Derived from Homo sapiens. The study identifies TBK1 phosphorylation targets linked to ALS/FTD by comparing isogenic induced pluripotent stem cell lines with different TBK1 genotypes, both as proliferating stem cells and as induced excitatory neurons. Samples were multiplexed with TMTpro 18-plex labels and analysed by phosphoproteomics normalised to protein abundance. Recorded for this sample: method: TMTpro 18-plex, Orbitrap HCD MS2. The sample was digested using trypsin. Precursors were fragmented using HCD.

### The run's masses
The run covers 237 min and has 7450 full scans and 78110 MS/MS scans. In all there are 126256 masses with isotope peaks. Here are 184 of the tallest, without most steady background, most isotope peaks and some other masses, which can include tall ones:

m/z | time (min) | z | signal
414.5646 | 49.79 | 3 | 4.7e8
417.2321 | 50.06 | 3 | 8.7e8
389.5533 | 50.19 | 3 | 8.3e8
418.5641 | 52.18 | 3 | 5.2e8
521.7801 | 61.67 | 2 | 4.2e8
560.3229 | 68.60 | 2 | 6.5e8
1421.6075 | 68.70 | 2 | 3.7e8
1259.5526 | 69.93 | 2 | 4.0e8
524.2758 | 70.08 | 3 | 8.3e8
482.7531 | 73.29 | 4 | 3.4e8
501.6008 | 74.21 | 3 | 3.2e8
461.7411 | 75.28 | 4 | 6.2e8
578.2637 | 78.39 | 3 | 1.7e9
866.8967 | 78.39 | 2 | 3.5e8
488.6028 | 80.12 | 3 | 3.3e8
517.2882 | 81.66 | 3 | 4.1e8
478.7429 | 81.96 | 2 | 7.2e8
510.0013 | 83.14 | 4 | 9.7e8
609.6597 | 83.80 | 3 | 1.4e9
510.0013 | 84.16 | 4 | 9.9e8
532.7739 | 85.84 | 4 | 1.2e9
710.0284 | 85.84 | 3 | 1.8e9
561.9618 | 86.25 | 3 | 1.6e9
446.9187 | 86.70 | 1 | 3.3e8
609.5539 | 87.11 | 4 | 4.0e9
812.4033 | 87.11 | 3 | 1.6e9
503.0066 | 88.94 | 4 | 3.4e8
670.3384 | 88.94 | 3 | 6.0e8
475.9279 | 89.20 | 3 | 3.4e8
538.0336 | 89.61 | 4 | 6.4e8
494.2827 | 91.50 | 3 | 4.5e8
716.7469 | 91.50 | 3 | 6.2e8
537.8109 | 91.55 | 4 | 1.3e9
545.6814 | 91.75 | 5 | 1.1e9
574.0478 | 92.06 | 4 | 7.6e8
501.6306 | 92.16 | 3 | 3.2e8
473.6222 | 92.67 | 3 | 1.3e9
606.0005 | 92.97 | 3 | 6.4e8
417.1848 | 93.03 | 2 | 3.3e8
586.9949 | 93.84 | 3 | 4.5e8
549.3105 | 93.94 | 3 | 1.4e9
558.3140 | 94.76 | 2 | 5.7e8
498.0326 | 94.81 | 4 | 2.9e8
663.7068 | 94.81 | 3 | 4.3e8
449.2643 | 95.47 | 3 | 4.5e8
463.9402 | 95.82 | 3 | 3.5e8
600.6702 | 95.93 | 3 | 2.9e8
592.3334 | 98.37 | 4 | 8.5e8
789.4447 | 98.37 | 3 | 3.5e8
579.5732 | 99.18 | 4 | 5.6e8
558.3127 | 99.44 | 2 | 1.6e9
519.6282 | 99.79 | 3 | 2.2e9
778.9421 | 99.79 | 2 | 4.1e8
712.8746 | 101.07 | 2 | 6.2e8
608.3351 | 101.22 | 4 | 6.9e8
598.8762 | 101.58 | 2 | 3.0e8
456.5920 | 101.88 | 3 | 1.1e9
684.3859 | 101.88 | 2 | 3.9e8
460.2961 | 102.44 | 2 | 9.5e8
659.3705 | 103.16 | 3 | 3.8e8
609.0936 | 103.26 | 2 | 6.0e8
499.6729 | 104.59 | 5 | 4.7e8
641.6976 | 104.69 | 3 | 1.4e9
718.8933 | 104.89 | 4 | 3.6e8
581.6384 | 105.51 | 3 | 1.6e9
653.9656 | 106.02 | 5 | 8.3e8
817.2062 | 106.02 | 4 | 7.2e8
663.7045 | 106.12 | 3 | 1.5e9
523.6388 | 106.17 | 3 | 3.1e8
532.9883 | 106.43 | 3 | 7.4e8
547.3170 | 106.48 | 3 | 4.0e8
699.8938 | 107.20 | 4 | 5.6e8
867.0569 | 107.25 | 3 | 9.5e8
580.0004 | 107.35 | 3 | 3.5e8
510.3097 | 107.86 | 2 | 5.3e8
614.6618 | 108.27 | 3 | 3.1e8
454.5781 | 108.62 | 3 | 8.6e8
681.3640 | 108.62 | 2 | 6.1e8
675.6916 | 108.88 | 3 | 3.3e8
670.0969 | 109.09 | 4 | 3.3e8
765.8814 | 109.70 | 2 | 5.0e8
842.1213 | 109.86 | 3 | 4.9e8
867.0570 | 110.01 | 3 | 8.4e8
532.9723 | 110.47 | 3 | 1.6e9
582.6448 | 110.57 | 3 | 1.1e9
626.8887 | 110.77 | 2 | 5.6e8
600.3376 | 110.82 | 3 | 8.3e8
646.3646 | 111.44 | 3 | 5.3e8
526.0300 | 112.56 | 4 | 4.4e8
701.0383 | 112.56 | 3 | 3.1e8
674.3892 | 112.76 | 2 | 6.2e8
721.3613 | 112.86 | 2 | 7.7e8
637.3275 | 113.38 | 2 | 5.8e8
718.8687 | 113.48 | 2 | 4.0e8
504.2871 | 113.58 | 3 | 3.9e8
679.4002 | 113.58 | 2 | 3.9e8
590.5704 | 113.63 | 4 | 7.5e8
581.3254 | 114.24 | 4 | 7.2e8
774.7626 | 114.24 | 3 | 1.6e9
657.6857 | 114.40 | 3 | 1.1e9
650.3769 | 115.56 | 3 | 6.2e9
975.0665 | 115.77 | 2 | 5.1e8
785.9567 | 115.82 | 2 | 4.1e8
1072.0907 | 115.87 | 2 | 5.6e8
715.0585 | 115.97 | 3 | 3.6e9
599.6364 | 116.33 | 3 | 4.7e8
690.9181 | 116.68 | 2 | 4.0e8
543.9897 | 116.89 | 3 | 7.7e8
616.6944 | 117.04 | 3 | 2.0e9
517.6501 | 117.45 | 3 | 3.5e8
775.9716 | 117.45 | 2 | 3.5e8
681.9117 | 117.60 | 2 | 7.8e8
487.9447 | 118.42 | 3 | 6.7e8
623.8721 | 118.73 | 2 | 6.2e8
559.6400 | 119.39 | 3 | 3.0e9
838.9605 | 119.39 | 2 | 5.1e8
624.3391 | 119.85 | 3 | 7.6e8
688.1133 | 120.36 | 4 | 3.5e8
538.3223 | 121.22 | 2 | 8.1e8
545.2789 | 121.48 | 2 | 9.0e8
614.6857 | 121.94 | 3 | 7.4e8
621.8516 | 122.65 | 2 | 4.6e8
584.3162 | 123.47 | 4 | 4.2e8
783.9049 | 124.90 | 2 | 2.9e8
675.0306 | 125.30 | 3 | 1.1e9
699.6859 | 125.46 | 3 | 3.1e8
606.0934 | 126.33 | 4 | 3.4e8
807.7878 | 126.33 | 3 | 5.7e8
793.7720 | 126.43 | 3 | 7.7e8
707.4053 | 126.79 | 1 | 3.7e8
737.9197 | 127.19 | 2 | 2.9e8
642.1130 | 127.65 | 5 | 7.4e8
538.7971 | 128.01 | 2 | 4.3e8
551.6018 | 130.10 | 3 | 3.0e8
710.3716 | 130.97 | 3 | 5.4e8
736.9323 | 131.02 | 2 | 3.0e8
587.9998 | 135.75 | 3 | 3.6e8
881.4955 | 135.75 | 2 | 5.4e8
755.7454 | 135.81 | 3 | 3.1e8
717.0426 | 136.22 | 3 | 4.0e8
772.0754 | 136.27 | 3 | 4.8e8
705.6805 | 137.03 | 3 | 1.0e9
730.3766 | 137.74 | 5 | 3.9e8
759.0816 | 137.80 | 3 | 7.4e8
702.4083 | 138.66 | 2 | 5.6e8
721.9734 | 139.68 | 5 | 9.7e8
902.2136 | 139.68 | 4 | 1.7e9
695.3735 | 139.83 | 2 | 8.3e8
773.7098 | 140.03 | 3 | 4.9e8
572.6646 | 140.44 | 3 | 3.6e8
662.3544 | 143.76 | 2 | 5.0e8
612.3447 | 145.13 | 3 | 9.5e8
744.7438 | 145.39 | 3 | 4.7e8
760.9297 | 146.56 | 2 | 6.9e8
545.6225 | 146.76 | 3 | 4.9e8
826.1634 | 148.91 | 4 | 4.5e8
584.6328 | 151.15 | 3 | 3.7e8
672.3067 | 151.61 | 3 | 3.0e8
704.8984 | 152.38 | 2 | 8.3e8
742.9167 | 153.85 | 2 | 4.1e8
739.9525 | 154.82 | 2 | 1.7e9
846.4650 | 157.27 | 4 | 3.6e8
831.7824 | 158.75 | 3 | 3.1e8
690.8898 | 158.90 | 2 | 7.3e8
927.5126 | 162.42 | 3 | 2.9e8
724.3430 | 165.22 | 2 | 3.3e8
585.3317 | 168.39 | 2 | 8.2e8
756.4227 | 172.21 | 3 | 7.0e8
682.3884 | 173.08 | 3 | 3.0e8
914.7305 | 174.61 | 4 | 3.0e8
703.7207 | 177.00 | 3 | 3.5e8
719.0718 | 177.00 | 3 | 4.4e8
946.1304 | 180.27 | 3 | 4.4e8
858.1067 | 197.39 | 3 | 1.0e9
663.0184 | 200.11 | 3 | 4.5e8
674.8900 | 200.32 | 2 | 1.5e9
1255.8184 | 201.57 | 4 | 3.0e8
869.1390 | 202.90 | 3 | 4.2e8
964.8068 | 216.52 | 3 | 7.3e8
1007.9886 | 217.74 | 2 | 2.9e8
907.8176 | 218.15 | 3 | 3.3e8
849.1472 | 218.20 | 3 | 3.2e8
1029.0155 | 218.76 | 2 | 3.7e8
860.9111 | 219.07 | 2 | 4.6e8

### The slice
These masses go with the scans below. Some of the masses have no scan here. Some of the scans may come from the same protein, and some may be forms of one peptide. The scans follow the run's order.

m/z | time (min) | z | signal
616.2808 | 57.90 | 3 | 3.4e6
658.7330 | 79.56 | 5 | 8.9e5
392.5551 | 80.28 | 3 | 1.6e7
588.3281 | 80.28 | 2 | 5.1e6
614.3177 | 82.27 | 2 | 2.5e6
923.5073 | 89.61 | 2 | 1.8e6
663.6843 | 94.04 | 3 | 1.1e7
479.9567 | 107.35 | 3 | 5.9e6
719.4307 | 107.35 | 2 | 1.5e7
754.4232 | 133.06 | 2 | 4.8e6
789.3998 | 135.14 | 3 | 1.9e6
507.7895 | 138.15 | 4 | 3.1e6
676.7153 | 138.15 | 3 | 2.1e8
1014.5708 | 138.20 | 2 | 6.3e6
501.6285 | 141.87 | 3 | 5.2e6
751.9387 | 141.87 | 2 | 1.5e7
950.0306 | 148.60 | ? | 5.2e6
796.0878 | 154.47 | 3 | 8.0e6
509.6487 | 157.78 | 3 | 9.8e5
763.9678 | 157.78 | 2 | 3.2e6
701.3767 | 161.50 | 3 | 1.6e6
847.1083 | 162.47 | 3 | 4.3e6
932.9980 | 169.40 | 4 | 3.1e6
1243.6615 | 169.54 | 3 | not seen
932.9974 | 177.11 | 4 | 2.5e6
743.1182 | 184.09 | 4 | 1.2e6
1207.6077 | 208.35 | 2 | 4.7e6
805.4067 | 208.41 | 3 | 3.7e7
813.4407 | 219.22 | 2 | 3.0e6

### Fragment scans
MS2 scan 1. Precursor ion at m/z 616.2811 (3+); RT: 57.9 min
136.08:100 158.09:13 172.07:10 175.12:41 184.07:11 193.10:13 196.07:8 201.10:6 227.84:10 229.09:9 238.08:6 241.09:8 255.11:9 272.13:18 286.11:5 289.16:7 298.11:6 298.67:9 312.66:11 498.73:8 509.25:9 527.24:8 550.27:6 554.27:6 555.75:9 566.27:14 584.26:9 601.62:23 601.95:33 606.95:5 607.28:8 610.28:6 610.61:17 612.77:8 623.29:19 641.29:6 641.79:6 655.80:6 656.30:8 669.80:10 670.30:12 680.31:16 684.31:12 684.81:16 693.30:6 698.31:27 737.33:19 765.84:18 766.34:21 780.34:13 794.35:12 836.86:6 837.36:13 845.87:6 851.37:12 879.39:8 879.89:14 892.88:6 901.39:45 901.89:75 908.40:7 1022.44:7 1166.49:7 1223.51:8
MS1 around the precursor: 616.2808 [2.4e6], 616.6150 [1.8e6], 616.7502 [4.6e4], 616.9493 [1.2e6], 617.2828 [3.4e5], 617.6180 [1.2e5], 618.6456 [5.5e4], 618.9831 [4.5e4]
Proposed peptide: (tmtpro)-S(ph)NRPNNNPGGS(ph)LR
Certainty: 45%
From: E3 ubiquitin-protein ligase TRIP12 (TRIP12, Q14669), if the peptide is right
What each peak is:
y1-NH3	158.09
y1	175.12
precursor-H2O+++	610.28
precursor-NH3+++	610.61
y7	780.34
b12++	836.86

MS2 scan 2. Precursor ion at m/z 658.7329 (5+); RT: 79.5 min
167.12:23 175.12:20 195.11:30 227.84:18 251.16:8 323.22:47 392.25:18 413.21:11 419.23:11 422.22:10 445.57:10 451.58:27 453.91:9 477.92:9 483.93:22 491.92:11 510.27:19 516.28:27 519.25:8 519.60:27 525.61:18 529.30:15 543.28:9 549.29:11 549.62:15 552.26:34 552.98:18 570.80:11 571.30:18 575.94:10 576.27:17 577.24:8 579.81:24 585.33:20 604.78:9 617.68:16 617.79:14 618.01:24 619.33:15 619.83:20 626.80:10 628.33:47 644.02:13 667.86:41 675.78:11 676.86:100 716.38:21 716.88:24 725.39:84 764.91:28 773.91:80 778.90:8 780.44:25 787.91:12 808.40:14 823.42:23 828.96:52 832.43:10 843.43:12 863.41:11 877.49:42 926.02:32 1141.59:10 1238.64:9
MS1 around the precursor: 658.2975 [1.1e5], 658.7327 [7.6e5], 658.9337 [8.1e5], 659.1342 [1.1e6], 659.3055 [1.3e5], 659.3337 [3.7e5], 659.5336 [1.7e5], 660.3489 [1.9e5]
Proposed peptide: unknown

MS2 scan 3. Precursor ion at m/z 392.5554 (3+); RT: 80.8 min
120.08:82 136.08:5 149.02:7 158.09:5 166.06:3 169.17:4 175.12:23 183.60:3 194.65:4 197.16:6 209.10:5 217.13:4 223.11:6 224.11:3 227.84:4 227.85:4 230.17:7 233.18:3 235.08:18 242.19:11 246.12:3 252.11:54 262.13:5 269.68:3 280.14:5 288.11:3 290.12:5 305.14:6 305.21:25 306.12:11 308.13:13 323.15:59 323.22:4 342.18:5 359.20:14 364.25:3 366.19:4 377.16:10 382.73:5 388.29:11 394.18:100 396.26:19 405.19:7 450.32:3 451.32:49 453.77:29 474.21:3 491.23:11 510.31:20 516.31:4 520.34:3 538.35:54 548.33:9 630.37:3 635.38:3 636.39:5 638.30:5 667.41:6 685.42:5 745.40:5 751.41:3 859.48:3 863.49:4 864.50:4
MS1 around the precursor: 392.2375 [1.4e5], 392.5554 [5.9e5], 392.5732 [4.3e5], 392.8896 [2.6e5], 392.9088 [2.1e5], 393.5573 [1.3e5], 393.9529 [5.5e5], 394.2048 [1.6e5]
Proposed peptide: NHAAPFSK(tmtpro)
Certainty: 99%
From: Heat shock protein 105 kDa (HSPH1, Q92598) (or a close relative)
What each peak is:
imm F	120.08
internal HA	209.10
a2	224.11
b2-NH3	235.08
b5++	246.12
b2	252.11
y2++	269.68
internal HAA	280.14
b3-H2O	305.14
cleaved tag	305.21
b3-NH3	306.12
b3	323.15
a4	366.19
b4-NH3	377.16
y4-H2O++	382.73
b4	394.18
y1	451.32
y6-H2O++	453.77
b5-NH3	474.21
b5	491.23
y2-H2O	520.34
y2	538.35
b6	638.30
y3-H2O	667.41
y3	685.42

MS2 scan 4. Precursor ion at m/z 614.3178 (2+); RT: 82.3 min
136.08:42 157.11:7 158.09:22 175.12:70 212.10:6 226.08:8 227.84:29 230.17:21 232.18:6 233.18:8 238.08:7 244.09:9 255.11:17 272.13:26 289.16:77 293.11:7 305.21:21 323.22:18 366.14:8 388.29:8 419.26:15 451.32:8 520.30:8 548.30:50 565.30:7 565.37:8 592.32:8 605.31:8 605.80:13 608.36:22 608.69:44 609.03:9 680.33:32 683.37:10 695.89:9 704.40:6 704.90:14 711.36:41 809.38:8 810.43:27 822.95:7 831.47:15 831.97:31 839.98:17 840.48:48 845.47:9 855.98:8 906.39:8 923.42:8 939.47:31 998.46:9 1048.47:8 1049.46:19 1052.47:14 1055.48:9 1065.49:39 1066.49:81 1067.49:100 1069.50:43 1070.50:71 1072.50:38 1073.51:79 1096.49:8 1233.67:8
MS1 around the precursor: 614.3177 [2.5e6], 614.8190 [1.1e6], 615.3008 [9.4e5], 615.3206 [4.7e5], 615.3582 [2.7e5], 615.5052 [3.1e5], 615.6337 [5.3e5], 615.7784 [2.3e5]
Proposed peptide: (tmtpro)-NEYVENR
Certainty: 99%
From: COX assembly mitochondrial protein 2 homolog (CMC2, Q9NRP2)
What each peak is:
imm Y	136.08
y1-H2O	157.11
y1-NH3	158.09
y1	175.12
y2-NH3	272.13
y2	289.16
cleaved tag	305.21
b1	419.26
a2	520.30
b2	548.30
precursor-H2O++	605.31
precursor-NH3++	605.80
y5	680.33
a3	683.37
b3	711.36
y6	809.38
b4	810.43
b5	939.47

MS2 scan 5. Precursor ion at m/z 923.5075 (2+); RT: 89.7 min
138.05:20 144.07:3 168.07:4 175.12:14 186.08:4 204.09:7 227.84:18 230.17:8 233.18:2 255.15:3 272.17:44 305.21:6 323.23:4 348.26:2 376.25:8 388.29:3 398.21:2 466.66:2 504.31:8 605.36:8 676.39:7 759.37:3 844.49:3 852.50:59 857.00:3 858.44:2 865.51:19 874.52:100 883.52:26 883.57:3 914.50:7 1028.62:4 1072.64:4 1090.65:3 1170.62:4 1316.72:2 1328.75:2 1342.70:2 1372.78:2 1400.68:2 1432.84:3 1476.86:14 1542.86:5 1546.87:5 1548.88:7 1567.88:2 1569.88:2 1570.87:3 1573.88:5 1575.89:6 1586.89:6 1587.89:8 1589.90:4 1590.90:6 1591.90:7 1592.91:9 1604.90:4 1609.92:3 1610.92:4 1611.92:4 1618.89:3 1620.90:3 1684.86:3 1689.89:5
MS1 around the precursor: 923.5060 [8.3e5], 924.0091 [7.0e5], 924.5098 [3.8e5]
Proposed peptide: (tmtpro)-AQTAPTK(tmtpro)TS(ph)PR
Certainty: 95%
From: E3 ubiquitin-protein ligase TRIP12 (TRIP12, Q14669)
What each peak is:
y1	175.12
y2-NH3	255.15
y2	272.17
cleaved tag	305.21
a1	348.26
b1	376.25
b2	504.31
b3	605.36
b4	676.39
precursor-H3PO4++	874.52
precursor-H2O++	914.50
y7-H3PO4	1072.64
y7	1170.62
y9	1342.70
y10-H3PO4	1372.78
b9-H3PO4	1476.86

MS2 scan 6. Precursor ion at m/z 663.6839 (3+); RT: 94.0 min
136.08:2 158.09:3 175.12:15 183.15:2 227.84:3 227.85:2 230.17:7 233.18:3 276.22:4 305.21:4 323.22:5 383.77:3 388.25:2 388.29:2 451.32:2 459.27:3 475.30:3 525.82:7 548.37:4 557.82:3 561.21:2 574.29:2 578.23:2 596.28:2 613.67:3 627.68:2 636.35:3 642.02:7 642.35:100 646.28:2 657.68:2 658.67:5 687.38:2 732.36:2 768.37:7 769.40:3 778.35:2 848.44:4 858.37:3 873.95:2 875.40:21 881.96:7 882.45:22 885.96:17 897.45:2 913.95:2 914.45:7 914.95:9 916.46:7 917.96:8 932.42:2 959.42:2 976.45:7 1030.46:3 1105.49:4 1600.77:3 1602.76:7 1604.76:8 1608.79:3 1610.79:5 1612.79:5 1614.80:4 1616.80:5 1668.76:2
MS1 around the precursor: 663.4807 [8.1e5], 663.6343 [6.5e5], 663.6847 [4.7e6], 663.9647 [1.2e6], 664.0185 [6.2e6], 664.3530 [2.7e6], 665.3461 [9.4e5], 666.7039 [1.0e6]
Proposed peptide: (tmtpro)-M(ox)K(tmtpro)ETPLSNC(cam)ER
Certainty: 99%
From: Exosome complex component RRP45 (EXOSC9, Q06265)
What each peak is:
y1-NH3	158.09
y1	175.12
cleaved tag	305.21
b4++	557.82
y4-NH3	561.21
y4	578.23
precursor-CH4SO+++	642.35
precursor-H2O+++	657.68
y10++	769.40
y6	778.35
y7-NH3	858.37
y7	875.40
y8-NH3	959.42
y8	976.45
y9	1105.49

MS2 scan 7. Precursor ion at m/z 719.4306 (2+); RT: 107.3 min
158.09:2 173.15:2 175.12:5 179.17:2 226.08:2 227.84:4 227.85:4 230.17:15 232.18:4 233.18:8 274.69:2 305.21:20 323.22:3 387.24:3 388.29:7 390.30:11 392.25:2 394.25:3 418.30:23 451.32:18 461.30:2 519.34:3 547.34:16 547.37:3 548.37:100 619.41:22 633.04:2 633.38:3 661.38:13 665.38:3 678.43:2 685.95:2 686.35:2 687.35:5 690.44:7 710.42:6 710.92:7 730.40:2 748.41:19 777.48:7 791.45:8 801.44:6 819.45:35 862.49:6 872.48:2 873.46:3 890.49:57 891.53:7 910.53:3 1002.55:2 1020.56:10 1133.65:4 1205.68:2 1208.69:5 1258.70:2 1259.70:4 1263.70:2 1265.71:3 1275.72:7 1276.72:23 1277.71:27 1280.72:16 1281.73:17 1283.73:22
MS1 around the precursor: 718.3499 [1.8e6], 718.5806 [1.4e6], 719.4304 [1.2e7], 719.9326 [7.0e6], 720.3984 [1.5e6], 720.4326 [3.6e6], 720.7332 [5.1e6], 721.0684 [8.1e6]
Proposed peptide: (tmtpro)-LENSAAPK(tmtpro)
Certainty: 99%
From: Splicing factor 3B subunit 2 (SF3B2, Q13435)
What each peak is:
cleaved tag	305.21
a1	390.30
b1	418.30
y1	451.32
a2	519.34
b2	547.34
y2	548.37
y3	619.41
a3	633.38
b3	661.38
y4	690.44
precursor-H2O++	710.42
precursor-NH3++	710.92
b4-H2O	730.40
b4	748.41
y5	777.48
a5	791.45
b5-H2O	801.44
b5	819.45
a6	862.49
b6-H2O	872.48
b6-NH3	873.46
b6	890.49
y7-H2O	1002.55
y7	1020.56

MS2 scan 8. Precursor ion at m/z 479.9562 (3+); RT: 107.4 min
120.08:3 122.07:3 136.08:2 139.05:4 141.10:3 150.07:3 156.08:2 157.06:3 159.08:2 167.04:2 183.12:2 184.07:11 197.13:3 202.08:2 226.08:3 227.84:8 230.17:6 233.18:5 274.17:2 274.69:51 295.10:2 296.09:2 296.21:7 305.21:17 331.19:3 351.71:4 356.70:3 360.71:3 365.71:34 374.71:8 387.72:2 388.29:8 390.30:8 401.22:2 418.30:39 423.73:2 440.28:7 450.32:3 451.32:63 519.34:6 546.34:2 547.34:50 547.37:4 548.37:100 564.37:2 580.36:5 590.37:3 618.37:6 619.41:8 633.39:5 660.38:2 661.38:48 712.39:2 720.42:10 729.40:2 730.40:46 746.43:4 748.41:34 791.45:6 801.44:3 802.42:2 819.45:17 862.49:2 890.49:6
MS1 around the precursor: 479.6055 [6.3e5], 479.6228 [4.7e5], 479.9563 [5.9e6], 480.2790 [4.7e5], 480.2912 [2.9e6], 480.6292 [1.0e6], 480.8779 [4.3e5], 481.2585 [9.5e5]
Same neutral mass as scan 7, at another charge and at about the same time. The peaks in common include scan 7's b2, b3, b4, b5, b6, y1, y2 and y3.
Proposed peptide: (tmtpro)-LENSAAPK(tmtpro)
Certainty: 99%
From: Splicing factor 3B subunit 2 (SF3B2, Q13435)
What each peak is:
internal SA	159.08
internal NS-H2O	184.07
internal NS	202.08
y2++	274.69
cleaved tag	305.21
a1	390.30
b1	418.30
y1	451.32
a2	519.34
b2	547.34
y2	548.37
y3	619.41
a3	633.39
b3	661.38
a4	720.42
b4-H2O	730.40
b4	748.41
a5	791.45
b5-H2O	801.44
b5-NH3	802.42
b5	819.45
a6	862.49
b6	890.49

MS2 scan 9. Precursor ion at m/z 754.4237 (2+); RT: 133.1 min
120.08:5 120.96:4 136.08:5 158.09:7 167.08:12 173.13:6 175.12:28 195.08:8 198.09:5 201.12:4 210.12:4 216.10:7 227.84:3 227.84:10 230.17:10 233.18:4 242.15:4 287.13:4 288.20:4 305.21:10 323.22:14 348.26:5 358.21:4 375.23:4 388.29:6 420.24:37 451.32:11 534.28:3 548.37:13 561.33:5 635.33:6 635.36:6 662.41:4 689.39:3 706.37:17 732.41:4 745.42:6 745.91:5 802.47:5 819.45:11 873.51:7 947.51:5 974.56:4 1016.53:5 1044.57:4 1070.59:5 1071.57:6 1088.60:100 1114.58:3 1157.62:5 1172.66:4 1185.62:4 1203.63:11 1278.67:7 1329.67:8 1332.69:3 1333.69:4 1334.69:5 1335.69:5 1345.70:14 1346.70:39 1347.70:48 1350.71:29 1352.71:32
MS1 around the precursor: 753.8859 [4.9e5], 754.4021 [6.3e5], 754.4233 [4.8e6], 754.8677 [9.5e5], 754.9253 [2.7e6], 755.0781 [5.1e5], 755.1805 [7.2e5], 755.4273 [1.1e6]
Proposed peptide: (tmtpro)-N(deam)NTALQSVSLR
Certainty: 99%
From: Rho guanine nucleotide exchange factor 2 (ARHGEF2, Q92974)
What each peak is:
y1-NH3	158.09
internal SL-CO	173.13
y1	175.12
internal NT-H2O	198.09
internal SL	201.12
internal NT	216.10
internal LQ	242.15
internal NTA	287.13
y2	288.20
cleaved tag	305.21
y3-NH3	358.21
y3	375.23
b1	420.24
b2	534.28
y5	561.33
b3	635.33
y6	689.39
b4	706.37
precursor-H2O++	745.42
precursor-NH3++	745.91
y7	802.47
b5	819.45
y8	873.51
b6	947.51
y9	974.56
b7-H2O	1016.53
y10-H2O	1070.59
y10-NH3	1071.57
y10	1088.60

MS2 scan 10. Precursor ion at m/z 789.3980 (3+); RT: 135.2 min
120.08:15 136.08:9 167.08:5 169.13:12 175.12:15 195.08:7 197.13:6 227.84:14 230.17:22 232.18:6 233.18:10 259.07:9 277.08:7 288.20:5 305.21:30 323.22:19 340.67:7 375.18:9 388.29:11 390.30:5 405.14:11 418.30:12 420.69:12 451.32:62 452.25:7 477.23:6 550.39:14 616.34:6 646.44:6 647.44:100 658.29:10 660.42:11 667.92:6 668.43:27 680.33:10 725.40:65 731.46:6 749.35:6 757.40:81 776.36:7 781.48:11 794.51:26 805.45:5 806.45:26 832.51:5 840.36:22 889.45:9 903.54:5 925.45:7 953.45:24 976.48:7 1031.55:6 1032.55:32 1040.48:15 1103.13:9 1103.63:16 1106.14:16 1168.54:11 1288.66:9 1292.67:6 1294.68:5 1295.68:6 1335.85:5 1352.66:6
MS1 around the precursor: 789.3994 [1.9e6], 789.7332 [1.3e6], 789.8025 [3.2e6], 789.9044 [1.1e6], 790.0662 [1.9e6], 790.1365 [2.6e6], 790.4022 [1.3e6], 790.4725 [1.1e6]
Proposed peptide: (tmtpro)-M(ox)NNC(cam)LSQM(ox)EQFPVK(tmtpro)
Certainty: 99%
From: E3 ubiquitin-protein ligase TRIP12 (TRIP12, Q14669)
What each peak is:
imm F	120.08
cleaved tag	305.21
internal QM(ox)E	405.14
y1	451.32
b1	452.25
y2	550.39
b3-CH4SO	616.34
y3	647.44
b3	680.33
b4-CH4SO	776.36
y4	794.51
b4	840.36
b5-CH4SO	889.45
a5	925.45
b5	953.45
b6-CH4SO	976.48
b6	1040.48
b7	1168.54

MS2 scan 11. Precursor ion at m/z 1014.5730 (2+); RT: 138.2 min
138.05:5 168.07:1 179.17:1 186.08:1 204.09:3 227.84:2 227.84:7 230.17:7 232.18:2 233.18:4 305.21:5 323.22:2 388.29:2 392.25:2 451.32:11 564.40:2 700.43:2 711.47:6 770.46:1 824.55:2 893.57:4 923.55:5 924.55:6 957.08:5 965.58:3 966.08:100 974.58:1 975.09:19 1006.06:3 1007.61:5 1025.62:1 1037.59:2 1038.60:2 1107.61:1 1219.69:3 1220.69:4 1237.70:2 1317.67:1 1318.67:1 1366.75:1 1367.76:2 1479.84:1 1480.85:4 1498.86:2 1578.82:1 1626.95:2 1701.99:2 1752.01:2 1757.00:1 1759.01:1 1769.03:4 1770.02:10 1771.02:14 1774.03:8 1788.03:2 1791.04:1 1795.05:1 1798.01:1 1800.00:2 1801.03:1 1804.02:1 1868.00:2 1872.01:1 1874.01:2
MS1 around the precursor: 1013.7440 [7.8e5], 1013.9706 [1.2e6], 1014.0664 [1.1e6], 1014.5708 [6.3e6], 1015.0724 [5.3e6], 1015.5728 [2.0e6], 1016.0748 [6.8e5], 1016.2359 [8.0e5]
Proposed peptide: (tmtpro)-SK(tmtpro)S(ph)NPDFLK(tmtpro)
Certainty: 99%
From: Myosin phosphatase Rho-interacting protein (MPRIP, Q6WCQ1)
What each peak is:
cleaved tag	305.21
b1	392.25
y1	451.32
y2	564.40
y3	711.47
b2	824.55
b3-H3PO4	893.57
y5	923.55
y5 13C	924.55
precursor-H3PO4++	965.58
precursor-NH3++	1006.06
b4-H3PO4	1007.61
y6	1037.59
y6 13C	1038.60
b6-H3PO4	1219.69
b6-H3PO4 13C	1220.69
b6	1317.67
b6 13C	1318.67
b7-H3PO4	1366.75
b7-H3PO4 13C	1367.76
b8-H3PO4	1479.84

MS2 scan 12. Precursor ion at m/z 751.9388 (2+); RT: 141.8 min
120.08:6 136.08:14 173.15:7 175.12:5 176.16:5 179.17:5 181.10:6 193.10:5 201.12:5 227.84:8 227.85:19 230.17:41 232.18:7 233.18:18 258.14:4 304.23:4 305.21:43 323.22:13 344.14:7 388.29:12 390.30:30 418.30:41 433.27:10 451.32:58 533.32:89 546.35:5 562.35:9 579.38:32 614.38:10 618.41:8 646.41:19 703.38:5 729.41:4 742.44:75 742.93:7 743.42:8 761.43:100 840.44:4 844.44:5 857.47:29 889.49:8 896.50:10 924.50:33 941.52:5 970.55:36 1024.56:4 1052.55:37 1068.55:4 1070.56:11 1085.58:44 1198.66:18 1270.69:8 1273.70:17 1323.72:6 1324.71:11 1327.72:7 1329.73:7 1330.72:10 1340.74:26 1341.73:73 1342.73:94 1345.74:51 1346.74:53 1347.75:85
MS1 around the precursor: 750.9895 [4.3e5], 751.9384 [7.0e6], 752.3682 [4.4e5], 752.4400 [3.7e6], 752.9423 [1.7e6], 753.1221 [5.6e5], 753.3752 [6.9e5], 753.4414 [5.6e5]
Proposed peptide: (tmtpro)-IDIDYQK(tmtpro)
Certainty: 99%
From: Splicing factor 3B subunit 2 (SF3B2, Q13435)
What each peak is:
imm Y	136.08
cleaved tag	305.21
internal DID	344.14
a1	390.30
b1	418.30
y1	451.32
b2	533.32
y2-NH3	562.35
y2	579.38
a3	618.41
b3	646.41
y3	742.44
precursor-H2O++	742.93
precursor-NH3++	743.42
b4	761.43
y4-NH3	840.44
y4	857.47
a5	896.50
b5	924.50
y5	970.55
a6	1024.56
b6	1052.55
y6-NH3	1068.55
y6	1085.58

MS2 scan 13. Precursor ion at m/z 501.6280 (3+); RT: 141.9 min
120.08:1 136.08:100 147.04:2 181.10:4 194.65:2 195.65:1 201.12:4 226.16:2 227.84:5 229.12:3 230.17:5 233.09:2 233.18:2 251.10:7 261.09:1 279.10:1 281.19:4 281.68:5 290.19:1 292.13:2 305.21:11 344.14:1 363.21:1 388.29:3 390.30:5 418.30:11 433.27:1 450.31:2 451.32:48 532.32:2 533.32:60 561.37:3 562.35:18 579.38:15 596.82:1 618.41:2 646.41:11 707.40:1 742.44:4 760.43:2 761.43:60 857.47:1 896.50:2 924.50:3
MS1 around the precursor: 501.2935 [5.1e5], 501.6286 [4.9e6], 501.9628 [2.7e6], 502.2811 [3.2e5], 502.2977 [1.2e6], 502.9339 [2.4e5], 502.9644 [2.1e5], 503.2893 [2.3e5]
The same neutral mass as scan 12, in a different charge state and at about the same time. The peaks in common include that scan's b2, b3, b4, b5, y1, y2, y3 and y4.
Proposed peptide: (tmtpro)-IDIDYQK(tmtpro)
Certainty: 99%
From: Splicing factor 3B subunit 2 (SF3B2, Q13435)
What each peak is:
imm Y	136.08
internal DI-CO	201.12
y1++	226.16
internal DI	229.12
internal DY-CO	251.10
internal DY	279.10
y2-NH3++	281.68
y2++	290.19
internal YQ	292.13
cleaved tag	305.21
internal DID	344.14
y3-NH3++	363.21
a1	390.30
b1	418.30
y1	451.32
b2	533.32
y2-H2O	561.37
y2-NH3	562.35
y2	579.38
a3	618.41
b3	646.41
y3	742.44
b4	761.43
y4	857.47
a5	896.50
b5	924.50

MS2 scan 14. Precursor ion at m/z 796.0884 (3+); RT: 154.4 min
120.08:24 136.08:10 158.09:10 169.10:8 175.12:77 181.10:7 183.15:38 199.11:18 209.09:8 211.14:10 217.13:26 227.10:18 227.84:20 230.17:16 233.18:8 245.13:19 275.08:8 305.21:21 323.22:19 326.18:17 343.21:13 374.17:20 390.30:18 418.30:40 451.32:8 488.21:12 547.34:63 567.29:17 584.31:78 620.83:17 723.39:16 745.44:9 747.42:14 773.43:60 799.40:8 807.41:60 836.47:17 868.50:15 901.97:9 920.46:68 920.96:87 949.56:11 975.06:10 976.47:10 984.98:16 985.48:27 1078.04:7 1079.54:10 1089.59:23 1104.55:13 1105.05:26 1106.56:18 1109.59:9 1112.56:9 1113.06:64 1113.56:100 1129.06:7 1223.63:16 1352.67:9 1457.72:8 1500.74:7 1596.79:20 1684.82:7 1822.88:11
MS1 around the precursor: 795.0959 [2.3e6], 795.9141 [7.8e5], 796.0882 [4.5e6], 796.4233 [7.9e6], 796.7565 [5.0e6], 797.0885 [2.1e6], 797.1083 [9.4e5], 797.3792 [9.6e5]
Proposed peptide: (tmtpro)-IEPEPFENC(cam)LLRPGSPAR
Certainty: 90%
From: Glutathione synthetase (GSS, P48637)
What each peak is:
imm F	120.08
y1-NH3	158.09
internal PA	169.10
y1	175.12
internal EP-CO	199.11
internal EP-H2O	209.09
internal PF-CO	217.13
internal EP	227.10
internal PF	245.13
internal NC(cam)	275.08
cleaved tag	305.21
y3-NH3	326.18
y3	343.21
internal EPF	374.17
a1	390.30
b1	418.30
internal PFEN	488.21
b2	547.34
y6-NH3	567.29
y6	584.31
y11++	620.83
y7-NH3	723.39
a4	745.44
b4	773.43
y14++	807.41
y8-NH3	836.47
b12++	901.97
y16++	920.46
y16++ 13C	920.96
y9-NH3	949.56
y17-NH3++	976.47
y17++	984.98
y17++ 13C	985.48
y10-NH3	1109.59
y11-NH3	1223.63
y12-NH3	1352.67
y14-NH3	1596.79
y16-NH3	1822.88

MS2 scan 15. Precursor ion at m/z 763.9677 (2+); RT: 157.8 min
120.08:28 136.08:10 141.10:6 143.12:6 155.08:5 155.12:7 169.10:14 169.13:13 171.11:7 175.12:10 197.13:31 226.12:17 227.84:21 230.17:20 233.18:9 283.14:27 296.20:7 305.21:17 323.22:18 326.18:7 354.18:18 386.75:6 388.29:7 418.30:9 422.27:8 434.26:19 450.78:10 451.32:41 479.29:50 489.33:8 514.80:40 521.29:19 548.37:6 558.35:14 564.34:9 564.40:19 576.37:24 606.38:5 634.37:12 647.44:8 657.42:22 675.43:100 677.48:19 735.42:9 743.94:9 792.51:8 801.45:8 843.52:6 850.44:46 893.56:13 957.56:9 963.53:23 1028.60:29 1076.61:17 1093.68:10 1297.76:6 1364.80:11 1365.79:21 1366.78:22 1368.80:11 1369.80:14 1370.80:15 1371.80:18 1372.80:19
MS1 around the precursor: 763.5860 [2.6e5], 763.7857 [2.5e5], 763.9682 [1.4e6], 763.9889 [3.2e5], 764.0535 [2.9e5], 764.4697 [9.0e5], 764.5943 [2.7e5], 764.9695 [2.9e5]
Proposed peptide: (tmtpro)-ESITDIIK(tmtpro)
Certainty: 99%
From: Pre-mRNA-splicing factor 18 (PRPF18, Q99633)
What each peak is:
cleaved tag	305.21
b1	434.26
y1	451.32
b2	521.29
y2	564.40
a3	606.38
b3	634.37
y3	677.48
b4	735.42
y4	792.51
b5	850.44
y5	893.56
b6	963.53
b7	1076.61
y7	1093.68

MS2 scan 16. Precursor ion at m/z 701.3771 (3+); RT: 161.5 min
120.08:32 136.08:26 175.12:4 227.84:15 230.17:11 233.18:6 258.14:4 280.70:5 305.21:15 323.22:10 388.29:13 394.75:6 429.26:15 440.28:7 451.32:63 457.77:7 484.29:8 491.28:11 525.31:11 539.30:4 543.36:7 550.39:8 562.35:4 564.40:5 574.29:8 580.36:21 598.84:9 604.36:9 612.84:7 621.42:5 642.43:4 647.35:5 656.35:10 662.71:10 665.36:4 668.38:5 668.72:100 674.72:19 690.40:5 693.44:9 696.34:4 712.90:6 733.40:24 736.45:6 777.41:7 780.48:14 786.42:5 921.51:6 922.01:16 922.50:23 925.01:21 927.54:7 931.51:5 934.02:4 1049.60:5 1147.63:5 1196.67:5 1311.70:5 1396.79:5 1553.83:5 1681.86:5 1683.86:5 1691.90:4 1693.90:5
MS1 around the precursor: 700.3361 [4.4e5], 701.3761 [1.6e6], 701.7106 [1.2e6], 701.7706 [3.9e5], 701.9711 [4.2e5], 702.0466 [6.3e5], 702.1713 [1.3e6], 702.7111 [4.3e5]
Proposed peptide: (tmtpro)-VRVES(ph)GYFSLEK(tmtpro)
Certainty: 99%
From: Myosin phosphatase Rho-interacting protein (MPRIP, Q6WCQ1)
What each peak is:
imm F	120.08
imm Y	136.08
b2++	280.70
cleaved tag	305.21
b4++	394.75
b5-H3PO4++	429.26
y1	451.32
b6-H3PO4++	457.77
b7-H3PO4++	539.30
b2-NH3	543.36
y2-H2O	562.35
y2	580.36
b8-H3PO4++	612.84
b3-NH3	642.43
b9-H3PO4++	656.35
precursor-H3PO4+++	668.72
y3	693.44
b9-H2O++	696.34
b10-H3PO4++	712.90
b11-H3PO4++	777.41
y4	780.48
y5	927.54
y7	1147.63
b9-H3PO4	1311.70
b11-H3PO4	1553.83

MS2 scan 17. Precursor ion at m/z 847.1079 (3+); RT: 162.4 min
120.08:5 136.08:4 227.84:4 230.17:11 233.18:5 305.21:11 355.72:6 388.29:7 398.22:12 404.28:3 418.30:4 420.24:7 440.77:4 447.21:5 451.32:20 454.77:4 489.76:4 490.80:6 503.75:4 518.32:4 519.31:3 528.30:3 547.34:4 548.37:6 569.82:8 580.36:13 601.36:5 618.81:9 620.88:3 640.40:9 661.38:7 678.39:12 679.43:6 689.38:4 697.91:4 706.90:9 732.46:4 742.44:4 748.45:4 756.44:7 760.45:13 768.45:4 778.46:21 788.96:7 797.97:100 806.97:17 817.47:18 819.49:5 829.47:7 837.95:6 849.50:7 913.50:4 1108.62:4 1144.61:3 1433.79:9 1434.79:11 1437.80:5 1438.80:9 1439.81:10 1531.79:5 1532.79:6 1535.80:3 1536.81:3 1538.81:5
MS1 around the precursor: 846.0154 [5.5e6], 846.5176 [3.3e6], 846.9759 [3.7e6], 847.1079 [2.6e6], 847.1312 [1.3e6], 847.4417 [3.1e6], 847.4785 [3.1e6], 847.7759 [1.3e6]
Proposed peptide: (tmtpro)-VNT(ph)HGIFTISTASM(ox)VEK(tmtpro)
Certainty: 99%
From: Heat shock protein 105 kDa (HSPH1, Q92598)
What each peak is:
imm F	120.08
cleaved tag	305.21
b5-H3PO4++	398.22
b1	404.28
b5++	447.21
y1	451.32
b6-H3PO4++	454.77
b6++	503.75
b2	518.32
b7-H3PO4++	528.30
y2	580.36
b3-H3PO4	601.36
b8-H2O++	618.81
y3	679.43
y5-CH4SO	849.50
y5	913.50
y8-CH4SO	1108.62

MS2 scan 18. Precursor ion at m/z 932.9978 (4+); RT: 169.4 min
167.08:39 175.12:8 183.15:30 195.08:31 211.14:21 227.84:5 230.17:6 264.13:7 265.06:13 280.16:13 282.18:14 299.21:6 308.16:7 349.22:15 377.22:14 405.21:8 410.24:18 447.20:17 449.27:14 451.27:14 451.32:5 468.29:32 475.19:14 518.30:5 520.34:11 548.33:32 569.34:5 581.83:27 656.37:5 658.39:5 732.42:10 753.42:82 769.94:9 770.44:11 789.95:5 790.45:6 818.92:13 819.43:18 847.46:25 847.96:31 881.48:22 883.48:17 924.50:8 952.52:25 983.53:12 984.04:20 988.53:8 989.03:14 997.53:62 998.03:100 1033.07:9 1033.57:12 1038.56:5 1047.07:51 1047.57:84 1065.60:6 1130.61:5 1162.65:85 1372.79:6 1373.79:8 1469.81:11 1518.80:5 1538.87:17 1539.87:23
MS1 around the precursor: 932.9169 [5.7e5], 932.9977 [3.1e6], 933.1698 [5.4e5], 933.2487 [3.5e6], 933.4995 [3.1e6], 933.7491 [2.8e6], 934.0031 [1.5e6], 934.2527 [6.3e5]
Proposed peptide: (tmtpro)-GSVPSPSPRPQALDATQVPS(ph)PLPLAQPSTPPVR
Certainty: 99%
From: Mediator of RNA polymerase II transcription subunit 26 (MED26, O95402)
What each peak is:
y1	175.12
internal PL-CO	183.15
internal PL	211.14
internal PS(ph)	265.06
internal PLA	282.18
y7++	377.22
internal PQAL	410.24
b2	449.27
y4-NH3	451.27
y4	468.29
internal PS(ph)PL	475.19
a3	520.34
b3	548.33
y5	569.34
y11++	581.83
y6	656.37
b5	732.42
y7	753.42
y15-H3PO4++	769.94
y15-H3PO4++ 13C	770.44
b13++	789.95
b13++ 13C	790.45
y15++	818.92
y15++ 13C	819.43
b14++	847.46
b14++ 13C	847.96
y8	881.48
b16-H2O++	924.50
y9	952.52
b17-H2O++	988.53
b17-NH3++	989.03
b17++	997.53
b17++ 13C	998.03
b18-NH3++	1038.56
b18++	1047.07
b18++ 13C	1047.57
y10	1065.60
y11	1162.65
y13	1372.79
y13 13C	1373.79
y15-H3PO4	1538.87
y15-H3PO4 13C	1539.87

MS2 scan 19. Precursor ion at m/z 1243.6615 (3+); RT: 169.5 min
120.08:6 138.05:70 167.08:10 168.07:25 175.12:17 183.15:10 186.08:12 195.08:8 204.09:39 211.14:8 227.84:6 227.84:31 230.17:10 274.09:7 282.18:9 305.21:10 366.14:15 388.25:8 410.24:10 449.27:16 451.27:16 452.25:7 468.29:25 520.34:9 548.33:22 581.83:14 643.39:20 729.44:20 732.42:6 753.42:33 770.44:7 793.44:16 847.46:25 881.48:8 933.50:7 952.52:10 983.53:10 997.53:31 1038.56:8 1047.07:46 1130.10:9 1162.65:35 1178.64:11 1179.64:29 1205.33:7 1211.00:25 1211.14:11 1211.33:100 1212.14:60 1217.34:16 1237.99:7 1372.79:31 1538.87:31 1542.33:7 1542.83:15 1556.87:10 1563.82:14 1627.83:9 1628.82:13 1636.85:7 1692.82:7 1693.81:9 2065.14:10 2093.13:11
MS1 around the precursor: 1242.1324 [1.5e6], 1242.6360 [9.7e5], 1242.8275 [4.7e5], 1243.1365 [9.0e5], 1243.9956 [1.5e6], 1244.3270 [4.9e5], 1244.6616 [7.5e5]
Same neutral mass as scan 18, in a different charge state and at about the same time. The peaks in common include that scan's y1, y4, y7, y8, y9, y11, y11++ and y13.
Proposed peptide: (tmtpro)-GSVPSPSPRPQALDATQVPS(ph)PLPLAQPSTPPVR
Certainty: 90%
From: Mediator of RNA polymerase II transcription subunit 26 (MED26, O95402)
What each peak is:
y1	175.12
internal PL-CO	183.15
internal PL	211.14
internal PLA	282.18
cleaved tag	305.21
internal PQAL	410.24
b2	449.27
y4-NH3	451.27
y4	468.29
a3	520.34
b3	548.33
y11++	581.83
b5	732.42
y7	753.42
b14++	847.46
y8	881.48
b16++	933.50
y9	952.52
b17++	997.53
b18-NH3++	1038.56
b18++	1047.07
b20-H3PO4++	1130.10
y11	1162.65
b21-H3PO4++	1178.64
precursor-H3PO4+++	1211.00
precursor-H3PO4+++ 13C	1211.33
precursor-NH3+++	1237.99
y13	1372.79
y15-H3PO4	1538.87
y30-H3PO4++	1542.33
y30-H3PO4++ 13C	1542.83
y15	1636.85
a18	2065.14
b18	2093.13

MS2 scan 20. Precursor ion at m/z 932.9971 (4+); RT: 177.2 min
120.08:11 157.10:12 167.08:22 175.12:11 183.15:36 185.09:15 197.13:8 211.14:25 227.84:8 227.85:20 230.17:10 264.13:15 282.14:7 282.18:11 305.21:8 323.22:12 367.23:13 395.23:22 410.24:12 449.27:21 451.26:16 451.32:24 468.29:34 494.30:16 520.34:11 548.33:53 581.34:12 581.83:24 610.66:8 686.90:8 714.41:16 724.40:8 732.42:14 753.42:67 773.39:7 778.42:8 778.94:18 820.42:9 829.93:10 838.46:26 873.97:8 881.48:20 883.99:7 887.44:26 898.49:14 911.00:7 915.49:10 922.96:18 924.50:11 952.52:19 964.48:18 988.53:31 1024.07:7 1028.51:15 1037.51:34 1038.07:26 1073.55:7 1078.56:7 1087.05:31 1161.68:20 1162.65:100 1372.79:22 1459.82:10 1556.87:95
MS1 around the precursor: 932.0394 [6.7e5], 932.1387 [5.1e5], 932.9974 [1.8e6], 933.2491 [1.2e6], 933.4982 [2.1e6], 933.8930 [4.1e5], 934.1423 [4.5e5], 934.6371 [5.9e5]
The same precursor as scan 18, but 8 min later. A modification may sit on another residue here, which would move the fragments between the two sites. Shared peaks include that scan's y1, y4, y7, y8, y9, y11, y11++ and y13.
Proposed peptide: (tmtpro)-GSVPSPS(ph)PRPQALDATQVPSPLPLAQPSTPPVR
Certainty: 95%
From: Mediator of RNA polymerase II transcription subunit 26 (MED26, O95402)
What each peak is:
internal PS-CO	157.10
internal PS-H2O	167.08
y1	175.12
internal PL-CO	183.15
internal PS	185.09
internal VP	197.13
internal PL	211.14
internal PSP-H2O	264.13
internal PSP	282.14
internal PLA	282.18
cleaved tag	305.21
internal PSPL	395.23
internal PQAL	410.24
b2	449.27
y4-NH3	451.26
y4	468.29
a3	520.34
b3	548.33
y11++	581.83
y13++	686.90
b5-H2O	714.41
b12-H3PO4++	724.40
b5	732.42
y7	753.42
b12++	773.39
y15++	778.94
b13++	829.93
b14-H3PO4++	838.46
b15-H3PO4++	873.97
y8	881.48
y17-NH3++	883.99
b14++	887.44
b7-H3PO4	898.49
b15++	922.96
b16-H3PO4++	924.50
y9	952.52
b16-H2O++	964.48
b17-H3PO4++	988.53
b17-H2O++	1028.51
b17++	1037.51
b18++	1087.05
y11	1162.65
y13	1372.79
y14	1459.82
y15	1556.87

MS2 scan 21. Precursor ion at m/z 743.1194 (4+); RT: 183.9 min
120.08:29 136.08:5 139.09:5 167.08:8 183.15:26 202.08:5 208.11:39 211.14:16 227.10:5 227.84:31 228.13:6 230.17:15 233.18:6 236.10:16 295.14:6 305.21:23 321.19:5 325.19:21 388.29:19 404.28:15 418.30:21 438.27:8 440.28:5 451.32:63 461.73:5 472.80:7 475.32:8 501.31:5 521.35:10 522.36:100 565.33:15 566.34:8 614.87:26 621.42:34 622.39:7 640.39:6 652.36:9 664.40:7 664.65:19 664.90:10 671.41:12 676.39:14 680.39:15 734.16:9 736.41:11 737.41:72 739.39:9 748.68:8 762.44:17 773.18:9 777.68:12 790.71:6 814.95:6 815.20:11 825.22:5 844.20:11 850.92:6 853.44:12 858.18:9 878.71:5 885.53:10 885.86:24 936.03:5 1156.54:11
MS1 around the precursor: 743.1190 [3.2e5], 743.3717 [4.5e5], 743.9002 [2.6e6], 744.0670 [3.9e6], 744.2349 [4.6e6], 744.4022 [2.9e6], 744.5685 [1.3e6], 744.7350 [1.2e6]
Proposed peptide: (tmtpro)-LM(ox)SSNSTDLPLNIEC(cam)FM(ox)NDK(tmtpro)
Certainty: 99%
From: Heat shock protein 105 kDa (HSPH1, Q92598)
What each peak is:
imm F	120.08
cleaved tag	305.21
internal PLN	325.19
b1	418.30
internal LPLN	438.27
y1	451.32
b2	565.33
y2	566.34
b3	652.36
y3	680.39
b4	739.39
y11++	850.92
b5	853.44
b8	1156.54

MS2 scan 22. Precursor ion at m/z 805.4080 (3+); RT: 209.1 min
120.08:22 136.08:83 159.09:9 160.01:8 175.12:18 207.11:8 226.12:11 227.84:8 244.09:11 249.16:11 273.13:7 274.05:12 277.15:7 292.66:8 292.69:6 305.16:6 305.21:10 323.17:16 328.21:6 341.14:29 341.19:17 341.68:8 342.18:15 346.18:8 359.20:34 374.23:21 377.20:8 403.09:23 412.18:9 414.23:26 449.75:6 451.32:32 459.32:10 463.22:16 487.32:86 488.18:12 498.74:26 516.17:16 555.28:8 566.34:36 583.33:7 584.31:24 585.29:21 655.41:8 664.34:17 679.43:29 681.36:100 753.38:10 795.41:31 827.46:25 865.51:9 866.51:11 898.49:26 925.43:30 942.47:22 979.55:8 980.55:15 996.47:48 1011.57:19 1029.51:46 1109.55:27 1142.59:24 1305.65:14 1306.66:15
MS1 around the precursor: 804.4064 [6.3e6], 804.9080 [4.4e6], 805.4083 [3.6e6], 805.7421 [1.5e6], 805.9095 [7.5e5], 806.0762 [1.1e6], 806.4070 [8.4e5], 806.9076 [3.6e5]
Proposed peptide: (tmtpro)-S(ph)LPAGDALYLSFNPPQPSR
Certainty: 99%
From: Rho guanine nucleotide exchange factor 2 (ARHGEF2, Q92974)
What each peak is:
imm F	120.08
imm Y	136.08
y1	175.12
internal PQ	226.12
internal AGD	244.09
internal LY-CO	249.16
internal LY	277.15
y5++	292.66
cleaved tag	305.21
internal PPQ	323.17
internal PAGD	341.14
y6++	341.19
y3-NH3	342.18
y3	359.20
internal PAGDA	412.18
internal DALY	463.22
b2-H3PO4	487.32
y5	584.31
b2	585.29
b4-H3PO4	655.41
b3-H2O	664.34
y6	681.36
b4	753.38
y7	795.41
b6-H3PO4	827.46
b7-H3PO4	898.49
b6	925.43
y8	942.47
b7	996.47
b8-H3PO4	1011.57
y9	1029.51
b8	1109.55
y10	1142.59
y11	1305.65
y11 13C	1306.66

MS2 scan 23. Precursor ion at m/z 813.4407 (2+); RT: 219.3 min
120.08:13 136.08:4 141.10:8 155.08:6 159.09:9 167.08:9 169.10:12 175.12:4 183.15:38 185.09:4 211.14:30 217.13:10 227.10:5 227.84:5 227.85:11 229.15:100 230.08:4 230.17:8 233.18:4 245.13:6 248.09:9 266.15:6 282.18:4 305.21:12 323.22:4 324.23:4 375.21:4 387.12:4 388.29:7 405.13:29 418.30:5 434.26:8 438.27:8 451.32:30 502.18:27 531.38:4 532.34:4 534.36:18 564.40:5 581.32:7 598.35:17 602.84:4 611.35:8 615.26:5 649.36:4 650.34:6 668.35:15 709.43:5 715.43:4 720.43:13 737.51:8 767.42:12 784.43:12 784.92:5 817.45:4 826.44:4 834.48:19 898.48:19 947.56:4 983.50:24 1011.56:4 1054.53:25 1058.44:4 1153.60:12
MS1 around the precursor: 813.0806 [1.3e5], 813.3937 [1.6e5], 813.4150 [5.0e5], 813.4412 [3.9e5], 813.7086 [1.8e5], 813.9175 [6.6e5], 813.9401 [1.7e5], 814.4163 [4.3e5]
Proposed peptide: (tmtpro)-EFSVTDAVPFPI
Certainty: 99%
From: Heat shock protein 105 kDa (HSPH1, Q92598)
What each peak is:
imm F	120.08
y2-H2O	211.14
y2	229.15
cleaved tag	305.21
b1	434.26
b2	581.32
b3-H2O	650.34
b3	668.35
b4	767.42
b6	983.50
b7	1054.53
b8	1153.60

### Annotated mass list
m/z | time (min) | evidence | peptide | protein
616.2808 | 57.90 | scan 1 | (tmtpro)-S(ph)NRPNNNPGGS(ph)LR (only a guess) | TRIP12, if the peptide is right
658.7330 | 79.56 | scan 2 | unknown | -
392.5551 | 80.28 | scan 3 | NHAAPFSK(tmtpro) | HSPH1 (or a close relative)
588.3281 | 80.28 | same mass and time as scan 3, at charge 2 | NHAAPFSK(tmtpro) | HSPH1 (or a close relative)
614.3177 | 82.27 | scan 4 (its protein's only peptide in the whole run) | (tmtpro)-NEYVENR | CMC2 (rests on one peptide)
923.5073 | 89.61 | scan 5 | (tmtpro)-AQTAPTK(tmtpro)TS(ph)PR | TRIP12
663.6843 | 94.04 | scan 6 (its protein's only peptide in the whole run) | (tmtpro)-M(ox)K(tmtpro)ETPLSNC(cam)ER | EXOSC9 (rests on one peptide)
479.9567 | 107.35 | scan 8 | (tmtpro)-LENSAAPK(tmtpro) | SF3B2
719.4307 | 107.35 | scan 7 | (tmtpro)-LENSAAPK(tmtpro) | SF3B2
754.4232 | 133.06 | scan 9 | (tmtpro)-N(deam)NTALQSVSLR | ARHGEF2
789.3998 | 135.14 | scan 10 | (tmtpro)-M(ox)NNC(cam)LSQM(ox)EQFPVK(tmtpro) | TRIP12
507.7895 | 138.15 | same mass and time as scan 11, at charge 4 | (tmtpro)-SK(tmtpro)S(ph)NPDFLK(tmtpro) | MPRIP
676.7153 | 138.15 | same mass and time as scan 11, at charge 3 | (tmtpro)-SK(tmtpro)S(ph)NPDFLK(tmtpro) | MPRIP
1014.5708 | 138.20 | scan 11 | (tmtpro)-SK(tmtpro)S(ph)NPDFLK(tmtpro) | MPRIP
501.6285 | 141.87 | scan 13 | (tmtpro)-IDIDYQK(tmtpro) | SF3B2
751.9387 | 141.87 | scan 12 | (tmtpro)-IDIDYQK(tmtpro) | SF3B2
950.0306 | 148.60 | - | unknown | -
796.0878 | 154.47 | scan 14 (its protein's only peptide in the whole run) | (tmtpro)-IEPEPFENC(cam)LLRPGSPAR | GSS (rests on one peptide)
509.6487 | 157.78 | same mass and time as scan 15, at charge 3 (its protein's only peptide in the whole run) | (tmtpro)-ESITDIIK(tmtpro) | PRPF18 (rests on one peptide)
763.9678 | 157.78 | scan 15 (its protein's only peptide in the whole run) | (tmtpro)-ESITDIIK(tmtpro) | PRPF18 (rests on one peptide)
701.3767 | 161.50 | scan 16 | (tmtpro)-VRVES(ph)GYFSLEK(tmtpro) | MPRIP
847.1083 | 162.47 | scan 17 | (tmtpro)-VNT(ph)HGIFTISTASM(ox)VEK(tmtpro) | HSPH1
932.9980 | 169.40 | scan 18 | (tmtpro)-GSVPSPSPRPQALDATQVPS(ph)PLPLAQPSTPPVR | MED26
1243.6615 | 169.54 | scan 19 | (tmtpro)-GSVPSPSPRPQALDATQVPS(ph)PLPLAQPSTPPVR | MED26
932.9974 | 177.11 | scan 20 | (tmtpro)-GSVPSPS(ph)PRPQALDATQVPSPLPLAQPSTPPVR | MED26
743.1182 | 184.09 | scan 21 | (tmtpro)-LM(ox)SSNSTDLPLNIEC(cam)FM(ox)NDK(tmtpro) | HSPH1
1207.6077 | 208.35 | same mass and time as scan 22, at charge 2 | (tmtpro)-S(ph)LPAGDALYLSFNPPQPSR | ARHGEF2
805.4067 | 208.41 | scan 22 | (tmtpro)-S(ph)LPAGDALYLSFNPPQPSR | ARHGEF2
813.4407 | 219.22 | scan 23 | (tmtpro)-EFSVTDAVPFPI | HSPH1

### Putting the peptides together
- Scans 3, 17, 21 and 23: 4 peptides of Heat shock protein 105 kDa (HSPH1, Q92598). These scans cover residues 276-295, 391-402, 423-430 and 484-500 of its 858 residues. 1 of the peptides could also come from a close relative.
- Scans 5 and 10: 2 peptides of E3 ubiquitin-protein ligase TRIP12 (TRIP12, Q14669). These scans cover residues 1222-1235 and 1419-1429 of its 1992 residues. Scan 1 may belong here too.
- Scans 7, 8, 12 and 13: 2 peptides of Splicing factor 3B subunit 2 (SF3B2, Q13435). These scans cover residues 413-420 and 564-570 of its 895 residues.
- Scans 9 and 22: 2 peptides of Rho guanine nucleotide exchange factor 2 (ARHGEF2, Q92974). These scans cover residues 101-111 and 886-904 of its 986 residues.
- Scans 11 and 16: 2 peptides of Myosin phosphatase Rho-interacting protein (MPRIP, Q6WCQ1). These scans cover residues 261-272 and 991-999 of its 1025 residues.